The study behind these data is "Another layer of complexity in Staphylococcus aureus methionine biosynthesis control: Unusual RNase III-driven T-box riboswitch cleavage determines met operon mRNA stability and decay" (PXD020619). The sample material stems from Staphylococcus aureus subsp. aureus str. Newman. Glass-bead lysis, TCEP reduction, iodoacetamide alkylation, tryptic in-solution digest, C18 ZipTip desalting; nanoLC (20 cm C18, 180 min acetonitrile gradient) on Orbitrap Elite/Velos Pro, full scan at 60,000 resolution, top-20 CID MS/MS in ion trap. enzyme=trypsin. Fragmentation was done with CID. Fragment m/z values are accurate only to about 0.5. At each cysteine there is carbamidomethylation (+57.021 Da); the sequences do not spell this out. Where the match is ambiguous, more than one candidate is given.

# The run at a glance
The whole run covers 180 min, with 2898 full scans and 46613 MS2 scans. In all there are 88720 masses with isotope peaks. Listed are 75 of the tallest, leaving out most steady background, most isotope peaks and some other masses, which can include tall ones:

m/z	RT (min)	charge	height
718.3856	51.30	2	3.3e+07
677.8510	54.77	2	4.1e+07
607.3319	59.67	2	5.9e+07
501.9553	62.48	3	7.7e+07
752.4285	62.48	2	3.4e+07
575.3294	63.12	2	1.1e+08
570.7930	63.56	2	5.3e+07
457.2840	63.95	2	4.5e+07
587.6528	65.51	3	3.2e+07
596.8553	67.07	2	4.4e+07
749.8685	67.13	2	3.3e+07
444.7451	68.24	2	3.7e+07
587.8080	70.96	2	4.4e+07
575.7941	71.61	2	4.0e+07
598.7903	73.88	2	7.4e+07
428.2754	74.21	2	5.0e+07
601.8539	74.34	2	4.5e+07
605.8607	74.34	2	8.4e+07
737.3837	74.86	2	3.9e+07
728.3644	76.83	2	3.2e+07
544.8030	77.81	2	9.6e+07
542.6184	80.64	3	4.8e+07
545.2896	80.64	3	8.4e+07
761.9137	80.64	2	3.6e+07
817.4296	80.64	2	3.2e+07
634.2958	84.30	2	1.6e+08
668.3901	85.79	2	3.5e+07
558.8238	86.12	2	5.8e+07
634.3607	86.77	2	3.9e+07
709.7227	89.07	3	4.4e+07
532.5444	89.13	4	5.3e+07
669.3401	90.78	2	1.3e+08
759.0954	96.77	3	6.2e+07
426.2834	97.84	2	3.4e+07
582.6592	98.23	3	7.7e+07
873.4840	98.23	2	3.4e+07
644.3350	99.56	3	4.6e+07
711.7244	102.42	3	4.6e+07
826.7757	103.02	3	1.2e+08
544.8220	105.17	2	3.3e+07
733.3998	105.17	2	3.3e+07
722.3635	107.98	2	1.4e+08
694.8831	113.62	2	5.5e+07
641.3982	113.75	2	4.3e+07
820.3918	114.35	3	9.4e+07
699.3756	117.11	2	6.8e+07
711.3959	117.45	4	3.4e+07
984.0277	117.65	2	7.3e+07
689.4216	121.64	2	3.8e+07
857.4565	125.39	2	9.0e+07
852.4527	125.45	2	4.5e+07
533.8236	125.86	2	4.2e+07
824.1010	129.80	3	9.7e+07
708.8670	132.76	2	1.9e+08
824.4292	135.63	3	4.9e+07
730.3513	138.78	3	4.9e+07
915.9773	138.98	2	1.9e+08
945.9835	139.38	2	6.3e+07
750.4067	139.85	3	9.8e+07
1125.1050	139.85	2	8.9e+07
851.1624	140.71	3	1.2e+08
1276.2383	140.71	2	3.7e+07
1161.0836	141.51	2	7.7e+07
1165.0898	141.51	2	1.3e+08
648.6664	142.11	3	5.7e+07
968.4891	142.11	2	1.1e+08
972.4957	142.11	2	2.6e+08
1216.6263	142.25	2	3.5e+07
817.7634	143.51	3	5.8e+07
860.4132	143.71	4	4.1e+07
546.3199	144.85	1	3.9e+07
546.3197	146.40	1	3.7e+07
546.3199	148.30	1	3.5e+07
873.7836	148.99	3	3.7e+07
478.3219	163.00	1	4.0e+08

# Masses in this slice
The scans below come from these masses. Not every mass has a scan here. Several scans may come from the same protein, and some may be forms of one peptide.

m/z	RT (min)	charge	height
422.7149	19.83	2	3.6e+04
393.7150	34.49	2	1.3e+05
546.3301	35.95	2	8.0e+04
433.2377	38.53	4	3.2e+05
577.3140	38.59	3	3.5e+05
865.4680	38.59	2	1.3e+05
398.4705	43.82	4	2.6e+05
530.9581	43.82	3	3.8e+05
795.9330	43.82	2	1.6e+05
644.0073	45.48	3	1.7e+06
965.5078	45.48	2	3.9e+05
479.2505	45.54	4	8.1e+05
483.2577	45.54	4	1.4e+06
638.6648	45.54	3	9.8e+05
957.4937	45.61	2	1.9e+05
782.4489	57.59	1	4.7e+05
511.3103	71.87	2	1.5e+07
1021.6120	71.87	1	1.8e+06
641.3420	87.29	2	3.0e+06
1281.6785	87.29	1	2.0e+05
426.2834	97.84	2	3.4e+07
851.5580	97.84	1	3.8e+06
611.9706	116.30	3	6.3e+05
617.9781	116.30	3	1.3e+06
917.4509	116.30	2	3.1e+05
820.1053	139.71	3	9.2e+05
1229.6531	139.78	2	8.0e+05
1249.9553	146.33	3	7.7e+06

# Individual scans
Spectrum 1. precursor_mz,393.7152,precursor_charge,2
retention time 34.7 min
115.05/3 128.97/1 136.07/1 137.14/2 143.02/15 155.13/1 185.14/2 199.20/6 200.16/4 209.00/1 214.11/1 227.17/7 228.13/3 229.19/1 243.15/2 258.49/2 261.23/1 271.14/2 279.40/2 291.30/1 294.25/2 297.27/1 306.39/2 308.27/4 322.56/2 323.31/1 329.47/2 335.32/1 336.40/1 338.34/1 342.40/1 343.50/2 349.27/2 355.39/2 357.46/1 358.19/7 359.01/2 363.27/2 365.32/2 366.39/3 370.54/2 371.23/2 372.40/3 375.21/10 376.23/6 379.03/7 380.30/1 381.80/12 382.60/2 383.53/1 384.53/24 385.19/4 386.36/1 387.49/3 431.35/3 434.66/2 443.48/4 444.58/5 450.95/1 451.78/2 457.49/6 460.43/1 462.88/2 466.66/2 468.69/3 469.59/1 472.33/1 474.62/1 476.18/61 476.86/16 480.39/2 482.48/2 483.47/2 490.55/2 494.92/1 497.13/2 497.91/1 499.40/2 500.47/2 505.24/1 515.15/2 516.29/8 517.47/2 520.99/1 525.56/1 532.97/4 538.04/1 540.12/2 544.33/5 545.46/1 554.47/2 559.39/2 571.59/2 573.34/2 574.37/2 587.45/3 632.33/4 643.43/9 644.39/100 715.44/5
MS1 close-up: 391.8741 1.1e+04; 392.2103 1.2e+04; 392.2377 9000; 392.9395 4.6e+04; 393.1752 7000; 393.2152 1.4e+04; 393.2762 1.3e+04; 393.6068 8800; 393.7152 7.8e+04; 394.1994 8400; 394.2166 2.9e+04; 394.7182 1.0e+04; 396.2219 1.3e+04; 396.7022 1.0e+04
Candidate peptides:
1. AAGADFVK(+8.01) | 99%
Matched peaks: 516.29: y4, 587.45: y5, 644.39: y6, 715.44: y7, 143.02: b2, 200.16: b3, 632.33: b7, 115.05: a2, 243.15: a4, 384.53: parent-H2O++, 517.47: y4 isotope

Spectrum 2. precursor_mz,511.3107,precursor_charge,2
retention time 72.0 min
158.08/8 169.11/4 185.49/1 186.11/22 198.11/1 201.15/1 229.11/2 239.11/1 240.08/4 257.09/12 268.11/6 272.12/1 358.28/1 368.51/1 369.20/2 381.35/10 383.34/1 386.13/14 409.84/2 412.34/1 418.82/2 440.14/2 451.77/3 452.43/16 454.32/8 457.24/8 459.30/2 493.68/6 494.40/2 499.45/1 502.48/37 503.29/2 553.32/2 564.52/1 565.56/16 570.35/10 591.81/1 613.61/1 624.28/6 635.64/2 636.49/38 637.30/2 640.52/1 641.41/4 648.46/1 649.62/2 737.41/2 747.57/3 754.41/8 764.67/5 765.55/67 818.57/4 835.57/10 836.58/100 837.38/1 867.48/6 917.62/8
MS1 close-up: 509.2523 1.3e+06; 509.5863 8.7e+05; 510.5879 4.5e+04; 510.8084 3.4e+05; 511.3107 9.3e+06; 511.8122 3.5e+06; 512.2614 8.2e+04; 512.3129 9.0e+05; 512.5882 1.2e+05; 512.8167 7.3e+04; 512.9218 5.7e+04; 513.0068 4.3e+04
Candidate peptides:
1. NAAEAIAILK(+8.01) | 99%
Matched peaks: 268.11: y2, 381.35: y3, 452.43: y4, 565.56: y5, 636.49: y6, 765.55: y7, 836.58: y8, 454.32: y9++, 186.11: b2, 257.09: b3, 386.13: b4, 457.24: b5, 570.35: b6, 641.41: b7, 754.41: b8, 867.48: b9, 747.57: y7-H2O, 818.57: y8-H2O, 409.84: y8-H2O++, 169.11: b2-NH3, 240.08: b3-NH3, 553.32: b6-NH3, 624.28: b7-NH3, 737.41: b8-NH3, 158.08: a2, 229.11: a3, 502.48: parent-H2O++, 637.30: y6 isotope

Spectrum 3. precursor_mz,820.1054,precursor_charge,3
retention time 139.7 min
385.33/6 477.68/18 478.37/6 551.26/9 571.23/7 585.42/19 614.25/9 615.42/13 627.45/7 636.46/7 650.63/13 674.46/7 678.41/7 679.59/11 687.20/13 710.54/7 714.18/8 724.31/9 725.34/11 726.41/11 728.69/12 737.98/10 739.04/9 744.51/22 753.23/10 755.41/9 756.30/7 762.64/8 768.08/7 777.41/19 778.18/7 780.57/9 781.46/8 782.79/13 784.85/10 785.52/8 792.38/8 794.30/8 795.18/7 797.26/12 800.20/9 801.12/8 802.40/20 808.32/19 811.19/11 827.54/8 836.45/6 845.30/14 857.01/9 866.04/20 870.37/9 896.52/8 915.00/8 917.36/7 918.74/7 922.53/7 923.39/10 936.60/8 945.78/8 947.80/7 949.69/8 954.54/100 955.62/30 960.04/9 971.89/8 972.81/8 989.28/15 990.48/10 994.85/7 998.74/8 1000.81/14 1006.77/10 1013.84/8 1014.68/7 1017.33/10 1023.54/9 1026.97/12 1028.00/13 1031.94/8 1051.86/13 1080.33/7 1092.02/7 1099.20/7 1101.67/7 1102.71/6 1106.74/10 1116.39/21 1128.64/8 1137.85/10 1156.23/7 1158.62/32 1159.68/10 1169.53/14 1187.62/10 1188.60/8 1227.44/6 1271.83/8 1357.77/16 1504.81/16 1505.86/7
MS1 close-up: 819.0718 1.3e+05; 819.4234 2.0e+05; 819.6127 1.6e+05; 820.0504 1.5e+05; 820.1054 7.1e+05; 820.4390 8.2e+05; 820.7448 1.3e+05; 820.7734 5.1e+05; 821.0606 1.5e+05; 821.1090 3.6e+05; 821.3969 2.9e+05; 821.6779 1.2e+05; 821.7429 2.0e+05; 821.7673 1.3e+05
Candidate peptides:
1. LADSEVLVCTVIGFPLGASTTATK(+8.01) | 99%
Matched peaks: 744.51: y8, 954.54: y10, 1101.67: y11, 1158.62: y12, 1271.83: y13, 636.46: y13++, 866.04: y17++, 1080.33: y21++, 1137.85: y22++, 615.42: b6, 827.54: b8, 1187.62: b11, 1357.77: b13, 679.59: b13++, 1504.81: b14, 753.23: b14++, 726.41: y8-H2O, 936.60: y10-H2O, 627.45: y13-H2O++, 710.54: b7-H2O, 1169.53: b11-H2O, 955.62: y10 isotope, 1102.71: y11 isotope, 1159.68: y12 isotope, 1188.60: b11 isotope, 1505.86: b14 isotope

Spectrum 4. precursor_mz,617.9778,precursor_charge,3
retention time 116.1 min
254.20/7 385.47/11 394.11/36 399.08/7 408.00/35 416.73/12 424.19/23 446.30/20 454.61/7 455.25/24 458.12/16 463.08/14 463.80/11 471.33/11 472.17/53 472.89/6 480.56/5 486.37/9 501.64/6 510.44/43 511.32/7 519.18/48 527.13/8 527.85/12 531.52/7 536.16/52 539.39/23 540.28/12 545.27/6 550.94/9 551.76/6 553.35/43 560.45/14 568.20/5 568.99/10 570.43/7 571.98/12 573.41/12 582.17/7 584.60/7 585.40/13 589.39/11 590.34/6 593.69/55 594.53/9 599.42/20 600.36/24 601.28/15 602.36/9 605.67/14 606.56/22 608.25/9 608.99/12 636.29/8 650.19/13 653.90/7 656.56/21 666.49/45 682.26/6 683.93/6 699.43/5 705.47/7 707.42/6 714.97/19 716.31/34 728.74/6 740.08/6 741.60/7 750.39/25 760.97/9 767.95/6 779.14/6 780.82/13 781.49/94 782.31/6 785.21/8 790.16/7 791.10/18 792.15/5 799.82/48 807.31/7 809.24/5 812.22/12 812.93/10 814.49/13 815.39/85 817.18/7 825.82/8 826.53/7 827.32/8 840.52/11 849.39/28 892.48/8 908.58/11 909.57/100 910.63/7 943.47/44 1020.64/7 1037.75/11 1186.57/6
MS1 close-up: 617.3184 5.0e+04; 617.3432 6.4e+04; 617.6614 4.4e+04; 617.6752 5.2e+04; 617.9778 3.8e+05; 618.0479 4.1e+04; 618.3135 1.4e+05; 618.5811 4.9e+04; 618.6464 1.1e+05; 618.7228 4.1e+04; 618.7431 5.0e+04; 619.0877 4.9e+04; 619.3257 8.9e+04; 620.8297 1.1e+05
Candidate peptides:
1. DGR(+10.01)FDDVQQDIEAVVK(+8.01) | 99%
Matched peaks: 254.20: y2, 424.19: y4, 553.35: y5, 666.49: y6, 781.49: y7, 909.57: y8, 455.25: y8++, 1037.75: y9, 519.18: y9++, 568.99: y10++, 683.93: y12++, 486.37: b4, 716.31: b6, 815.39: b7, 943.47: b8, 472.17: b8++, 536.16: b9++, 1186.57: b10, 593.69: b10++, 650.19: b11++, 714.97: b12++, 750.39: b13++, 799.82: b14++, 849.39: b15++, 892.48: y8-NH3, 446.30: y8-H2O++, 791.10: b14-H2O++, 840.52: y14++ or b15-H2O++, 782.31: y7 isotope, 910.63: y8 isotope

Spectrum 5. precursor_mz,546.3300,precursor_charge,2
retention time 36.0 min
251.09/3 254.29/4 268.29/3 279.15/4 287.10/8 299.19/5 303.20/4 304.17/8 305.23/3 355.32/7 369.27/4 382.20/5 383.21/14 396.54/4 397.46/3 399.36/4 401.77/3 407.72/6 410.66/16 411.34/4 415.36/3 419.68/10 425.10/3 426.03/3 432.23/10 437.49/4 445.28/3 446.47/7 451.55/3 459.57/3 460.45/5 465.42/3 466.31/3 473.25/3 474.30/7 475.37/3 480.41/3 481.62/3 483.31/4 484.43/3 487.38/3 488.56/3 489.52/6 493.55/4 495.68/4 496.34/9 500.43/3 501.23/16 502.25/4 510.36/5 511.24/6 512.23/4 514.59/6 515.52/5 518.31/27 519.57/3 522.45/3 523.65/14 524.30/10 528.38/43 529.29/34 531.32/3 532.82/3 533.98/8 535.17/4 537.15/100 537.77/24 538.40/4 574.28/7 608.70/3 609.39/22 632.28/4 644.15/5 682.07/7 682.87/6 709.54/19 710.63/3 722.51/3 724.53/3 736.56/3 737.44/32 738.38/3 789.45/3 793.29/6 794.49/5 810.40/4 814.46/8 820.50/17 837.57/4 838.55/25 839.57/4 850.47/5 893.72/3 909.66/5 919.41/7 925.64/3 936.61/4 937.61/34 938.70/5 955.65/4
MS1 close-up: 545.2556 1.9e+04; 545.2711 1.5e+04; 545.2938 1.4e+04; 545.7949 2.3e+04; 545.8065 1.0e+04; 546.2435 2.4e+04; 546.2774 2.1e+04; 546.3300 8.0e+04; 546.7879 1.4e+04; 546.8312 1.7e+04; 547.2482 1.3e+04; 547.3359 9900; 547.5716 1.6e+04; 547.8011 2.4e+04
Candidate peptides:
1. R(+10.01)TDLIQTVK(+8.01) | 99%
Matched peaks: 254.29: y2, 709.54: y6, 925.64: y8, 268.29: b2, 383.21: b3, 496.34: b4, 609.39: b5, 737.44: b6, 838.55: b7, 937.61: b8, 820.50: b7-H2O, 537.15: parent-H2O++, 710.63: y6 isotope, 738.38: b6 isotope, 839.57: b7 isotope, 938.70: b8 isotope

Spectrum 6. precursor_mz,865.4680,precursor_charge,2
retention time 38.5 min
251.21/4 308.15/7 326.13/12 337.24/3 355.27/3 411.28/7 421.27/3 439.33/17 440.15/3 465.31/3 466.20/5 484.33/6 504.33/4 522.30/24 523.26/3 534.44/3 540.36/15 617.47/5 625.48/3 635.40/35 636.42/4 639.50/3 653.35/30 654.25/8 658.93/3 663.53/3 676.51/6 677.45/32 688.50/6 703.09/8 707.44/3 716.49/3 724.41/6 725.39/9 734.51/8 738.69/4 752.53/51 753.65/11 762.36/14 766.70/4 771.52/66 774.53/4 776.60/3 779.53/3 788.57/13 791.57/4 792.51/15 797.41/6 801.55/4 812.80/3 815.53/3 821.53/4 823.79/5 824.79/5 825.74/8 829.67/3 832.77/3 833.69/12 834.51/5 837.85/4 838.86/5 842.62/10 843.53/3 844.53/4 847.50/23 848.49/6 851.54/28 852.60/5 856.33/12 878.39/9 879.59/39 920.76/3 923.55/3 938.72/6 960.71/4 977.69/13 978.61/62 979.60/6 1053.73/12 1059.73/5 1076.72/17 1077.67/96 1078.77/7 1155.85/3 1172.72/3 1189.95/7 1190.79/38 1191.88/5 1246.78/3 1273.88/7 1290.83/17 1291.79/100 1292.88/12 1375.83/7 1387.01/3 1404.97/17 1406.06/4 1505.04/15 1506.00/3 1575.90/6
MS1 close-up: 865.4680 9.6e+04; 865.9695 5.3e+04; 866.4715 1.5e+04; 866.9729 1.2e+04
Candidate peptides:
1. TSHITIVVSDGK(+8.01)EEAK(+8.01) | 99%
Matched peaks: 355.27: y3, 484.33: y4, 677.45: y6, 792.51: y7, 879.59: y8, 978.61: y9, 1077.67: y10, 1190.79: y11, 1291.79: y12, 1404.97: y13, 703.09: y13++, 771.52: y14++, 326.13: b3, 439.33: b4, 540.36: b5, 653.35: b6, 752.53: b7, 851.54: b8, 938.72: b9, 1053.73: b10, 1246.78: b12, 1375.83: b13, 1505.04: b14, 1575.90: b15, 788.57: b15++, 337.24: y3-H2O, 774.53: y7-H2O, 1059.73: y10-H2O, 1172.72: y11-H2O, 1273.88: y12-H2O, 308.15: b3-H2O, 421.27: b4-H2O, 522.30: b5-H2O, 635.40: b6-H2O, 734.51: b7-H2O, 833.69: b8-H2O, 411.28: a4, 625.48: a6, 856.33: parent-H2O++, 440.15: b4 isotope, 523.26: b5-H2O isotope, 654.25: b6 isotope, 753.65: b7 isotope, 834.51: b8-H2O isotope, 852.60: b8 isotope, 979.60: y9 isotope, 1078.77: y10 isotope, 1191.88: y11 isotope, 1292.88: y12 isotope, 1406.06: y13 isotope, 1506.00: b14 isotope

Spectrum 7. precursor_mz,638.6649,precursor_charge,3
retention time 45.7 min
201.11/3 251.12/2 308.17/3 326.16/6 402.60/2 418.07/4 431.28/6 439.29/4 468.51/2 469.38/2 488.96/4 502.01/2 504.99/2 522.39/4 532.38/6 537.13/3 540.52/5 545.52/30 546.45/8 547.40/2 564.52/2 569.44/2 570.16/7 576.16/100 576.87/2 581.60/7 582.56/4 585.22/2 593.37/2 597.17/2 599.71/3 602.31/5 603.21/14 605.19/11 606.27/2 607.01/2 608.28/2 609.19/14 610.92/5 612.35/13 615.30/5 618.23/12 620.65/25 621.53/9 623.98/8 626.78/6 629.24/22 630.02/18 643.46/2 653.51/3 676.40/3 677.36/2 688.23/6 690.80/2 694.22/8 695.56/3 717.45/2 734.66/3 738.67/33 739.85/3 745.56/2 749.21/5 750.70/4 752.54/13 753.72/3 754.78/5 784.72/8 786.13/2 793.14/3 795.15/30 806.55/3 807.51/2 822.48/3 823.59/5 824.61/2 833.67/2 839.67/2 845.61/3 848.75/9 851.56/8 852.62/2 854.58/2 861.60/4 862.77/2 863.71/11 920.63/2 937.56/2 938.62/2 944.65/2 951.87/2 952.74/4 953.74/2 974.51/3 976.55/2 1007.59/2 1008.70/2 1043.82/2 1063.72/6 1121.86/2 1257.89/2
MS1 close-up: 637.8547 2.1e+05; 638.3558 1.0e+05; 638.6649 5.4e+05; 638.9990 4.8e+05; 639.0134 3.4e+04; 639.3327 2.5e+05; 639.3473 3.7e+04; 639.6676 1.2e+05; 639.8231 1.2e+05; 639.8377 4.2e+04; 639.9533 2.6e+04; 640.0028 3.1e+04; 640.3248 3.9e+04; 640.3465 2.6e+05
Relative to scan 6, the neutral mass is about 184.05 Da heavier. The peaks in common include that scan's b3, b4, b6, b7, b8 and b9. Moved by the same mass, divided by the ion's charge: scan 6's y6 to 861.60 (y8 here), y7 to 976.55 (y9 here), y8 to 1063.72 (y10 here), y13++ to 795.15 (y15++ here), y14++ to 863.71 (y16++ here).
Candidate peptides:
1. TSHITIVVSDGKEEAKEA | 99%
Matched peaks: 676.40: y6, 861.60: y8, 976.55: y9, 488.96: y9++, 1063.72: y10, 532.38: y10++, 738.67: y14++, 795.15: y15++, 863.71: y16++, 576.16: y16+++, 605.19: y17+++, 326.16: b3, 439.29: b4, 653.51: b6, 752.54: b7, 851.56: b8, 938.62: b9, 848.75: b16++, 609.19: b17+++, 308.17: b3-H2O, 522.39: b5-H2O, 753.72: b7 isotope, 852.62: b8 isotope, 862.77: y8 isotope

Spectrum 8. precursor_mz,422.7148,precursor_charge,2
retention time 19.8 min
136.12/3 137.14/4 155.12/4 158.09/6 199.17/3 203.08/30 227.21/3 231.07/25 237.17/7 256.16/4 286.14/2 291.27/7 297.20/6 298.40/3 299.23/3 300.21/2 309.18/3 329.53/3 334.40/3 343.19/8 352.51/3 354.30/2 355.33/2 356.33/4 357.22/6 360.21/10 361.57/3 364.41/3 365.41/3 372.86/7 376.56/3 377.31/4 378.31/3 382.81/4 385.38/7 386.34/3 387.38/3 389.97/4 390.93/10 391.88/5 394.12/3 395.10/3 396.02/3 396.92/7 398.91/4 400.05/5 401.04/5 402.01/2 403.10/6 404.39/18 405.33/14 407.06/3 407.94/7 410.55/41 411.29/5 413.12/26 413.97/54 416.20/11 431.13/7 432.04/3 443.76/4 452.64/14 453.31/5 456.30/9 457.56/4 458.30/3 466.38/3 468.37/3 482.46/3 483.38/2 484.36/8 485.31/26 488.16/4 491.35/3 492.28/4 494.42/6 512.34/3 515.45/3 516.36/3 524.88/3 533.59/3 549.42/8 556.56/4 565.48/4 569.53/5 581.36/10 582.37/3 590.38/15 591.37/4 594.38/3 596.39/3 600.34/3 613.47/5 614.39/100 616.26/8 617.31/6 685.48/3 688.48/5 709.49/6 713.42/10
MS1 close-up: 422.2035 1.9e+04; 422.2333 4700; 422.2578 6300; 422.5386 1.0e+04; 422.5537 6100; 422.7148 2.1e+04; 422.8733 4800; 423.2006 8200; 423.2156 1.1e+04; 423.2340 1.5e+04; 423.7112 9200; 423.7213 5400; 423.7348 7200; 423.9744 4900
Candidate peptides:
1. MVEAGATR(+10.01) | 99%
Matched peaks: 286.14: y2, 357.22: y3, 485.31: y5, 614.39: y6, 713.42: y7, 231.07: b2, 360.21: b3, 488.16: b5, 343.19: b3-NH3, 203.08: a2, 413.97: parent-H2O++

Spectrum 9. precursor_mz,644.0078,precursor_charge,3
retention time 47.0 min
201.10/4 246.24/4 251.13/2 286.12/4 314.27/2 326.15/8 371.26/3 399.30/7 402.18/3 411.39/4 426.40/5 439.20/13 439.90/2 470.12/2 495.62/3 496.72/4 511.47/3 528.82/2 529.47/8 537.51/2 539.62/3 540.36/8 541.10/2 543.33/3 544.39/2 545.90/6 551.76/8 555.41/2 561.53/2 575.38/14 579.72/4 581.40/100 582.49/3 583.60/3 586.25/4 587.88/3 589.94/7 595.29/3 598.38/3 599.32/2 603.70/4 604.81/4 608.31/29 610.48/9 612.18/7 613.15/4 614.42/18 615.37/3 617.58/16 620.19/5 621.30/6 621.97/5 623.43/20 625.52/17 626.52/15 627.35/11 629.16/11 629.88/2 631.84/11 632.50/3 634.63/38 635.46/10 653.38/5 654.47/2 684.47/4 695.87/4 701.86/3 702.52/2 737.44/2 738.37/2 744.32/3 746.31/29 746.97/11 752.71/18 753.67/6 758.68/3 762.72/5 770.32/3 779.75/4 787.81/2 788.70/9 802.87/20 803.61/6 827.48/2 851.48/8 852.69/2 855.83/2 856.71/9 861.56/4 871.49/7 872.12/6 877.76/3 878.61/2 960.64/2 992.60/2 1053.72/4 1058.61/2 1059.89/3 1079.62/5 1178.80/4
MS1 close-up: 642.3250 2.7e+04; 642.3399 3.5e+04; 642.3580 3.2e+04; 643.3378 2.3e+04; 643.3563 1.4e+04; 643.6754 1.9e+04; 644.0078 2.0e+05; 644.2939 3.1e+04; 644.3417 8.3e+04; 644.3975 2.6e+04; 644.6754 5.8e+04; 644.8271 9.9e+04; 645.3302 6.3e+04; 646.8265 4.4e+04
Relative to scan 7, the neutral mass is about 16.03 Da heavier. Shared peaks include that scan's b3, b4, b6 and b8. Moved by the same mass, divided by the ion's charge: that scan's b16++ to 856.71, b17+++ to 614.42, y9 to 992.60, y10 to 1079.62, y14++ to 746.31.
Candidate peptides:
1. TSHITIVVSDGK(+8.01)EEAK(+8.01)EA | 99%
Matched peaks: 555.41: y5, 684.47: y6, 992.60: y9, 1079.62: y10, 746.31: y14++, 802.87: y15++, 581.40: y16+++, 610.48: y17+++, 326.15: b3, 439.20: b4, 653.38: b6, 851.48: b8, 788.70: b15++, 856.71: b16++, 614.42: b17+++, 752.71: b14++ or b7, 654.47: b6 isotope

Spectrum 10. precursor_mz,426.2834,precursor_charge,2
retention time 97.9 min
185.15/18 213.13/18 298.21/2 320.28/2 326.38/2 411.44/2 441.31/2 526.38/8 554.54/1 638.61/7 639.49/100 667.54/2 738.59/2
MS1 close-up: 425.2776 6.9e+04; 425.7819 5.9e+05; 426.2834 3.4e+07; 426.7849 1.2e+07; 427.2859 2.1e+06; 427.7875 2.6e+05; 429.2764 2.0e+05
Candidate peptides:
1. LVLDLIR(+10.01) | 99%
Matched peaks: 185.15: y1, 411.44: y3, 526.38: y4, 639.49: y5, 738.59: y6, 213.13: b2, 326.38: b3, 441.31: b4, 667.54: b6

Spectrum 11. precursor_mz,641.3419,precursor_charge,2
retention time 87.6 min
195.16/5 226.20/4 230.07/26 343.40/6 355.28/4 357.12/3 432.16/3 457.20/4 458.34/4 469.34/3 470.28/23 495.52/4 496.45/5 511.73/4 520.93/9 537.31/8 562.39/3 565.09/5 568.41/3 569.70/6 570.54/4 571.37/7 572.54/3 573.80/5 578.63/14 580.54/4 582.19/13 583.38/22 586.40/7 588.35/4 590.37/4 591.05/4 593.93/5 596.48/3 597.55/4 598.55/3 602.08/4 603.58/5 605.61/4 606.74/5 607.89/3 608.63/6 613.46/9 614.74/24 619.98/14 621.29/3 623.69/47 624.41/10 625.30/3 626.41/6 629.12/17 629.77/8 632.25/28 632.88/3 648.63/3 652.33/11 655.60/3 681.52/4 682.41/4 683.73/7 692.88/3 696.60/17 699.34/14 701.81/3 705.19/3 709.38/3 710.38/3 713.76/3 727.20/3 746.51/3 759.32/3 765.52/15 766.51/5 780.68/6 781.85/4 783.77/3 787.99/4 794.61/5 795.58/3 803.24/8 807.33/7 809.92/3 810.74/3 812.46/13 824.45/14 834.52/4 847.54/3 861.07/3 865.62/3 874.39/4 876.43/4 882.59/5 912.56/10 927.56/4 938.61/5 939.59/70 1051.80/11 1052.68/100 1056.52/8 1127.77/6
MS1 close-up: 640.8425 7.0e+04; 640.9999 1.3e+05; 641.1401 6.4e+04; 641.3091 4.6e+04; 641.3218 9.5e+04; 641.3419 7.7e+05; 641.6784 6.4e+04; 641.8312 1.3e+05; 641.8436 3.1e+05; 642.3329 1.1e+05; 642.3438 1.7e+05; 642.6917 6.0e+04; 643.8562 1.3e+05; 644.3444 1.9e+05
Candidate peptides:
1. TQIDQIIDEAK(+8.01) | 99%
Matched peaks: 226.20: y2, 355.28: y3, 470.28: y4, 583.38: y5, 696.60: y6, 824.45: y7, 939.59: y8, 1052.68: y9, 230.07: b2, 458.34: b4, 586.40: b5, 699.34: b6, 812.46: b7, 927.56: b8, 1056.52: b9, 632.25: parent-H2O++

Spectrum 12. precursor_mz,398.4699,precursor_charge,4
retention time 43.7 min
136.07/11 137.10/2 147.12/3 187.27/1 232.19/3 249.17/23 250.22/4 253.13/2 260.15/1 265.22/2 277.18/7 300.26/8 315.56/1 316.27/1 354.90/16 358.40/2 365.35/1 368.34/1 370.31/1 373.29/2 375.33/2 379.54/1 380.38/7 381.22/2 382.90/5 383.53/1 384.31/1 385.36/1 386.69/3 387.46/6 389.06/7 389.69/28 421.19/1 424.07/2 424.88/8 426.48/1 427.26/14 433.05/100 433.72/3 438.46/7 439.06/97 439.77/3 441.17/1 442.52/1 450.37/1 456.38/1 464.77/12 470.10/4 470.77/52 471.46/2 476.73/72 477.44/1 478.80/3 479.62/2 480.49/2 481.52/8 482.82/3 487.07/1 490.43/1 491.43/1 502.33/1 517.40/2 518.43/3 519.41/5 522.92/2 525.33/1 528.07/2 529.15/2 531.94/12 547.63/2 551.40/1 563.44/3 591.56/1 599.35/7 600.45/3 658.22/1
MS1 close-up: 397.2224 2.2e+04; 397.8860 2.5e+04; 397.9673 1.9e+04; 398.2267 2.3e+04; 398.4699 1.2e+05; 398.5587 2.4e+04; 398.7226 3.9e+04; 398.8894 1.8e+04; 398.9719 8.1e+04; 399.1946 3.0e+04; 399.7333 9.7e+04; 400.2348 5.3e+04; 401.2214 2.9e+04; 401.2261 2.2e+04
Candidate peptides:
1. YIDHTLLK(+8.01)PESTR(+10.01) | 99%
Matched peaks: 599.35: y5, 424.88: y7++, 481.52: y8++, 531.94: y9++, 354.90: y9+++, 439.06: y11+++, 476.73: y12+++, 277.18: b2, 529.15: b4, 249.17: a2, 136.07: imm. Y

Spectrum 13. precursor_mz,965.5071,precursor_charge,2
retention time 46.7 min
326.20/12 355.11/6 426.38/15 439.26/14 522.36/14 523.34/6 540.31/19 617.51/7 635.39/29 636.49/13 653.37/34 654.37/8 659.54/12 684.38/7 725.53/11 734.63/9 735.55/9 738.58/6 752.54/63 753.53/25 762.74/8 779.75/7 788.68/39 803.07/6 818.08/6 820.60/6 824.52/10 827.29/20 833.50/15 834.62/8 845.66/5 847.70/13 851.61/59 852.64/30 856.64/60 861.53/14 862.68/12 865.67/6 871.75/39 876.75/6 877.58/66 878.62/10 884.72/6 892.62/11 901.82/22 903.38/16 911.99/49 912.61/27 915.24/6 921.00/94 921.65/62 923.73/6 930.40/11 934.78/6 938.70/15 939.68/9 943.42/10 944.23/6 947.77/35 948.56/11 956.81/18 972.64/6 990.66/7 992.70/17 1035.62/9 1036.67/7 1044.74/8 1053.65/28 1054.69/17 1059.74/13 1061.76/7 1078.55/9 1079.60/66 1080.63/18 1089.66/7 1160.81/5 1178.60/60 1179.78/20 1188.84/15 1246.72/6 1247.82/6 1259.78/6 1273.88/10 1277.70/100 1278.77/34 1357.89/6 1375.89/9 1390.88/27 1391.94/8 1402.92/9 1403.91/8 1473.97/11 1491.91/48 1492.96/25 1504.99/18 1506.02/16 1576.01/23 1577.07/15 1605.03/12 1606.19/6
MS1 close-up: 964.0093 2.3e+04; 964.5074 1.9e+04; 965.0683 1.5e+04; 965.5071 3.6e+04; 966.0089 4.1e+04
Same neutral mass as scan 9, in a different charge state and at about the same time. The peaks in common include scan 9's b6, b8, b15++, b16++, y6, y9, y10 and y15++.
Candidate peptides:
1. TSHITIVVSDGK(+8.01)EEAK(+8.01)EA | 99%
Matched peaks: 426.38: y4, 684.38: y6, 820.60: y7, 877.58: y8, 992.70: y9, 1079.60: y10, 1178.60: y11, 1277.70: y12, 1390.88: y13, 1491.91: y14, 1605.03: y15, 803.07: y15++, 871.75: y16++, 915.24: y17++, 326.20: b3, 439.26: b4, 653.37: b6, 752.54: b7, 851.61: b8, 938.70: b9, 1053.65: b10, 1246.72: b12, 1375.89: b13, 1504.99: b14, 1576.01: b15, 788.68: b15++, 856.64: b16++, 921.00: b17++, 1160.81: y11-H2O, 1259.78: y12-H2O, 522.36: b5-H2O, 635.39: b6-H2O, 833.50: b8-H2O, 1035.62: b10-H2O, 1357.89: b13-H2O, 540.31: b5 or y10++, 956.81: parent-H2O++, 636.49: b6-H2O isotope, 654.37: b6 isotope, 753.53: b7 isotope, 834.62: b8-H2O isotope, 852.64: b8 isotope, 878.62: y8 isotope, 939.68: b9 isotope, 1054.69: b10 isotope, 1080.63: y10 isotope, 1179.78: y11 isotope, 1278.77: y12 isotope, 1391.94: y13 isotope, 1492.96: y14 isotope, 1506.02: b14 isotope, 1577.07: b15 isotope, 1606.19: y15 isotope

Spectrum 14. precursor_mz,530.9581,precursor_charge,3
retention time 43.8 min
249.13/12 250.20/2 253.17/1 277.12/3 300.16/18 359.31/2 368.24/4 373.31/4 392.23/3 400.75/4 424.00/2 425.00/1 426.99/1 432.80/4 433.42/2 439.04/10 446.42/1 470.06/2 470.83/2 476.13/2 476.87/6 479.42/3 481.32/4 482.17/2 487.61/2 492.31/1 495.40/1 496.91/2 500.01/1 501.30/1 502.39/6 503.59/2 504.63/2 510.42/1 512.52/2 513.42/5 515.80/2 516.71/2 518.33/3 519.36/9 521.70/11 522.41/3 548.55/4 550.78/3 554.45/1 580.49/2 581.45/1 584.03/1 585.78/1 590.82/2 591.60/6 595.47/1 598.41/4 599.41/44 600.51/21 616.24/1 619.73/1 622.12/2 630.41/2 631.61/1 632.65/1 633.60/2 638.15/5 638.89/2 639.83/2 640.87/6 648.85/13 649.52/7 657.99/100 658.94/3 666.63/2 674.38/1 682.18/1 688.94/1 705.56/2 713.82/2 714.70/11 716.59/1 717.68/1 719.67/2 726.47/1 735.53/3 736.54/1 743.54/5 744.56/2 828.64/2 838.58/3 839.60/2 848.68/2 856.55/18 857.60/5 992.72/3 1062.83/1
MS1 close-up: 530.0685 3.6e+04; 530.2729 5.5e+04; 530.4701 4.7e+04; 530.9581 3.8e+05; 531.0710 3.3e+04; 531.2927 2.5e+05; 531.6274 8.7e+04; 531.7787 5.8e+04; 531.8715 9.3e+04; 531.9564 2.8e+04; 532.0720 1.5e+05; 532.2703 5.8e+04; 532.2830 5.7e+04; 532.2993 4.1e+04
Same neutral mass as scan 12, at another charge and at about the same time. Recurring here: scan 12's y5, y8++ and y11+++.
Candidate peptides:
1. YIDHTLLK(+8.01)PESTR(+10.01) | 99%
Matched peaks: 373.31: y3, 502.39: y4, 599.41: y5, 300.16: y5++, 735.53: y6, 368.24: y6++, 848.68: y7, 481.32: y8++, 657.99: y11++, 439.04: y11+++, 714.70: y12++, 392.23: b3, 743.54: b6, 856.55: b7, 992.72: b8, 496.91: b8++, 648.85: y11-H2O++, 838.58: b7-H2O, 249.13: a2, 736.54: y6 isotope, 744.56: b6 isotope, 839.60: b7-H2O isotope, 857.60: b7 isotope

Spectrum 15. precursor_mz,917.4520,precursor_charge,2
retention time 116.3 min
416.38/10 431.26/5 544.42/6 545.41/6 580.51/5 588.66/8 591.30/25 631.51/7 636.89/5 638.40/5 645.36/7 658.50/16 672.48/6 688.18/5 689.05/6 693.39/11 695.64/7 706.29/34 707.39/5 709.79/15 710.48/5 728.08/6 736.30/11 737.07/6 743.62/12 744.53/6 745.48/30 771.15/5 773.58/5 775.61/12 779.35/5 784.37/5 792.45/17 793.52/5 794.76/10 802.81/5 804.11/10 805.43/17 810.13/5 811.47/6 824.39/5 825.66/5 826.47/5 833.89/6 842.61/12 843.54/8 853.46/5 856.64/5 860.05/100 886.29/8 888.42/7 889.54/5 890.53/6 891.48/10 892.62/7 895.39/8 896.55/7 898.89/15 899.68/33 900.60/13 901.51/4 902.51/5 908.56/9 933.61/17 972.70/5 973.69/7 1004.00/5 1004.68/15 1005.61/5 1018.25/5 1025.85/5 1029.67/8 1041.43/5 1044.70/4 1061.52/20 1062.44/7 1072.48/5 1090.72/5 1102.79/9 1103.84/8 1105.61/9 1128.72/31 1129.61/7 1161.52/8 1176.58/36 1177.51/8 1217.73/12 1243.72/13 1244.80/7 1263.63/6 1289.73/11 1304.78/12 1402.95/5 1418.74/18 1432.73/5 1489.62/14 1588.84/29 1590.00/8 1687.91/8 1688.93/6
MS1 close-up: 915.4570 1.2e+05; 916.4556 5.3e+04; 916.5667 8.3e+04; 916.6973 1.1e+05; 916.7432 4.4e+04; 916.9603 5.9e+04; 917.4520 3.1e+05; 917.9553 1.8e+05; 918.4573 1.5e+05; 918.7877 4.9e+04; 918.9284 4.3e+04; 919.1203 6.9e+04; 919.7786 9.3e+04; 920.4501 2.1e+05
Candidate peptides:
1. DGRFDDVQQDIEAVVK | 99%
Matched peaks: 416.38: y4, 545.41: y5, 658.50: y6, 773.58: y7, 1029.67: y9, 1128.72: y10, 1243.72: y11, 860.05: y15++, 591.30: b5, 706.29: b6, 805.43: b7, 933.61: b8, 1061.52: b9, 1176.58: b10, 1289.73: b11, 1418.74: b12, 1489.62: b13, 745.48: b13++, 1588.84: b14, 1687.91: b15, 908.56: parent-H2O++, 707.39: b6 isotope, 1062.44: b9 isotope, 1129.61: y10 isotope, 1177.51: b10 isotope, 1244.80: y11 isotope, 1590.00: b14 isotope, 1688.93: b15 isotope

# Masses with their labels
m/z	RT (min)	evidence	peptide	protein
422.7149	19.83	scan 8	MVEAGATR(+10.01)	deoC1 (or a close relative)
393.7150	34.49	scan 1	AAGADFVK(+8.01)	deoC1
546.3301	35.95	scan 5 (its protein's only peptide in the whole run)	R(+10.01)TDLIQTVK(+8.01)	Uncharacterized protein (A0A0H3K8C2) (rests on one peptide)
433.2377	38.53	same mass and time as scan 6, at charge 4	TSHITIVVSDGK(+8.01)EEAK(+8.01)	rplV
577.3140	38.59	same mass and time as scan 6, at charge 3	TSHITIVVSDGK(+8.01)EEAK(+8.01)	rplV
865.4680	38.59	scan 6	TSHITIVVSDGK(+8.01)EEAK(+8.01)	rplV
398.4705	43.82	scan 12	YIDHTLLK(+8.01)PESTR(+10.01)	deoC1
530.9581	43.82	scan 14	YIDHTLLK(+8.01)PESTR(+10.01)	deoC1
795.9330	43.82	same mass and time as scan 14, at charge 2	YIDHTLLK(+8.01)PESTR(+10.01)	deoC1
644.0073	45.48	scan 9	TSHITIVVSDGK(+8.01)EEAK(+8.01)EA	rplV
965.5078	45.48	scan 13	TSHITIVVSDGK(+8.01)EEAK(+8.01)EA	rplV
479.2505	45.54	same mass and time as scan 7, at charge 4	TSHITIVVSDGKEEAKEA	rplV
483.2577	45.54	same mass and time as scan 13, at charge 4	TSHITIVVSDGK(+8.01)EEAK(+8.01)EA	rplV
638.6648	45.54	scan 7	TSHITIVVSDGKEEAKEA	rplV
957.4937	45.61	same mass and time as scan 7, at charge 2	TSHITIVVSDGKEEAKEA	rplV
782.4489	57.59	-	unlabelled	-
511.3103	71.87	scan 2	NAAEAIAILK(+8.01)	rplV
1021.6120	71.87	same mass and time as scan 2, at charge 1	NAAEAIAILK(+8.01)	rplV
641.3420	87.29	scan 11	TQIDQIIDEAK(+8.01)	deoC1 (or a close relative)
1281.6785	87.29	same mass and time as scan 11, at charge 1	TQIDQIIDEAK(+8.01)	deoC1 (or a close relative)
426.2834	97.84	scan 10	LVLDLIR(+10.01)	rplV
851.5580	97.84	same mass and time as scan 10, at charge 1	LVLDLIR(+10.01)	rplV
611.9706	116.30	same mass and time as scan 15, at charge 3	DGRFDDVQQDIEAVVK	deoC1 (or a close relative)
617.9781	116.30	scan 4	DGR(+10.01)FDDVQQDIEAVVK(+8.01)	deoC1 (or a close relative)
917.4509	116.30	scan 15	DGRFDDVQQDIEAVVK	deoC1 (or a close relative)
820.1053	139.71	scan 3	LADSEVLVCTVIGFPLGASTTATK(+8.01)	deoC1 (or a close relative)
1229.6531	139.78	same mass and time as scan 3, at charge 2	LADSEVLVCTVIGFPLGASTTATK(+8.01)	deoC1 (or a close relative)
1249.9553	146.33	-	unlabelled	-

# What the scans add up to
- Scans 1, 3, 4, 8, 11, 12, 14 and 15: 6 peptides of Deoxyribose-phosphate aldolase 1 (deoC1, P61108). These scans cover residues 6-29, 50-73, 99-114, 144-151 and 194-201 of its 220 residues. 4 of the peptides could also come from a close relative.
- Scans 2, 6, 7, 9, 10 and 13: 4 peptides of Large ribosomal subunit protein uL22 (rplV, A6QJ87). These scans cover residues 19-25, 28-37 and 100-117 of its 117 residues.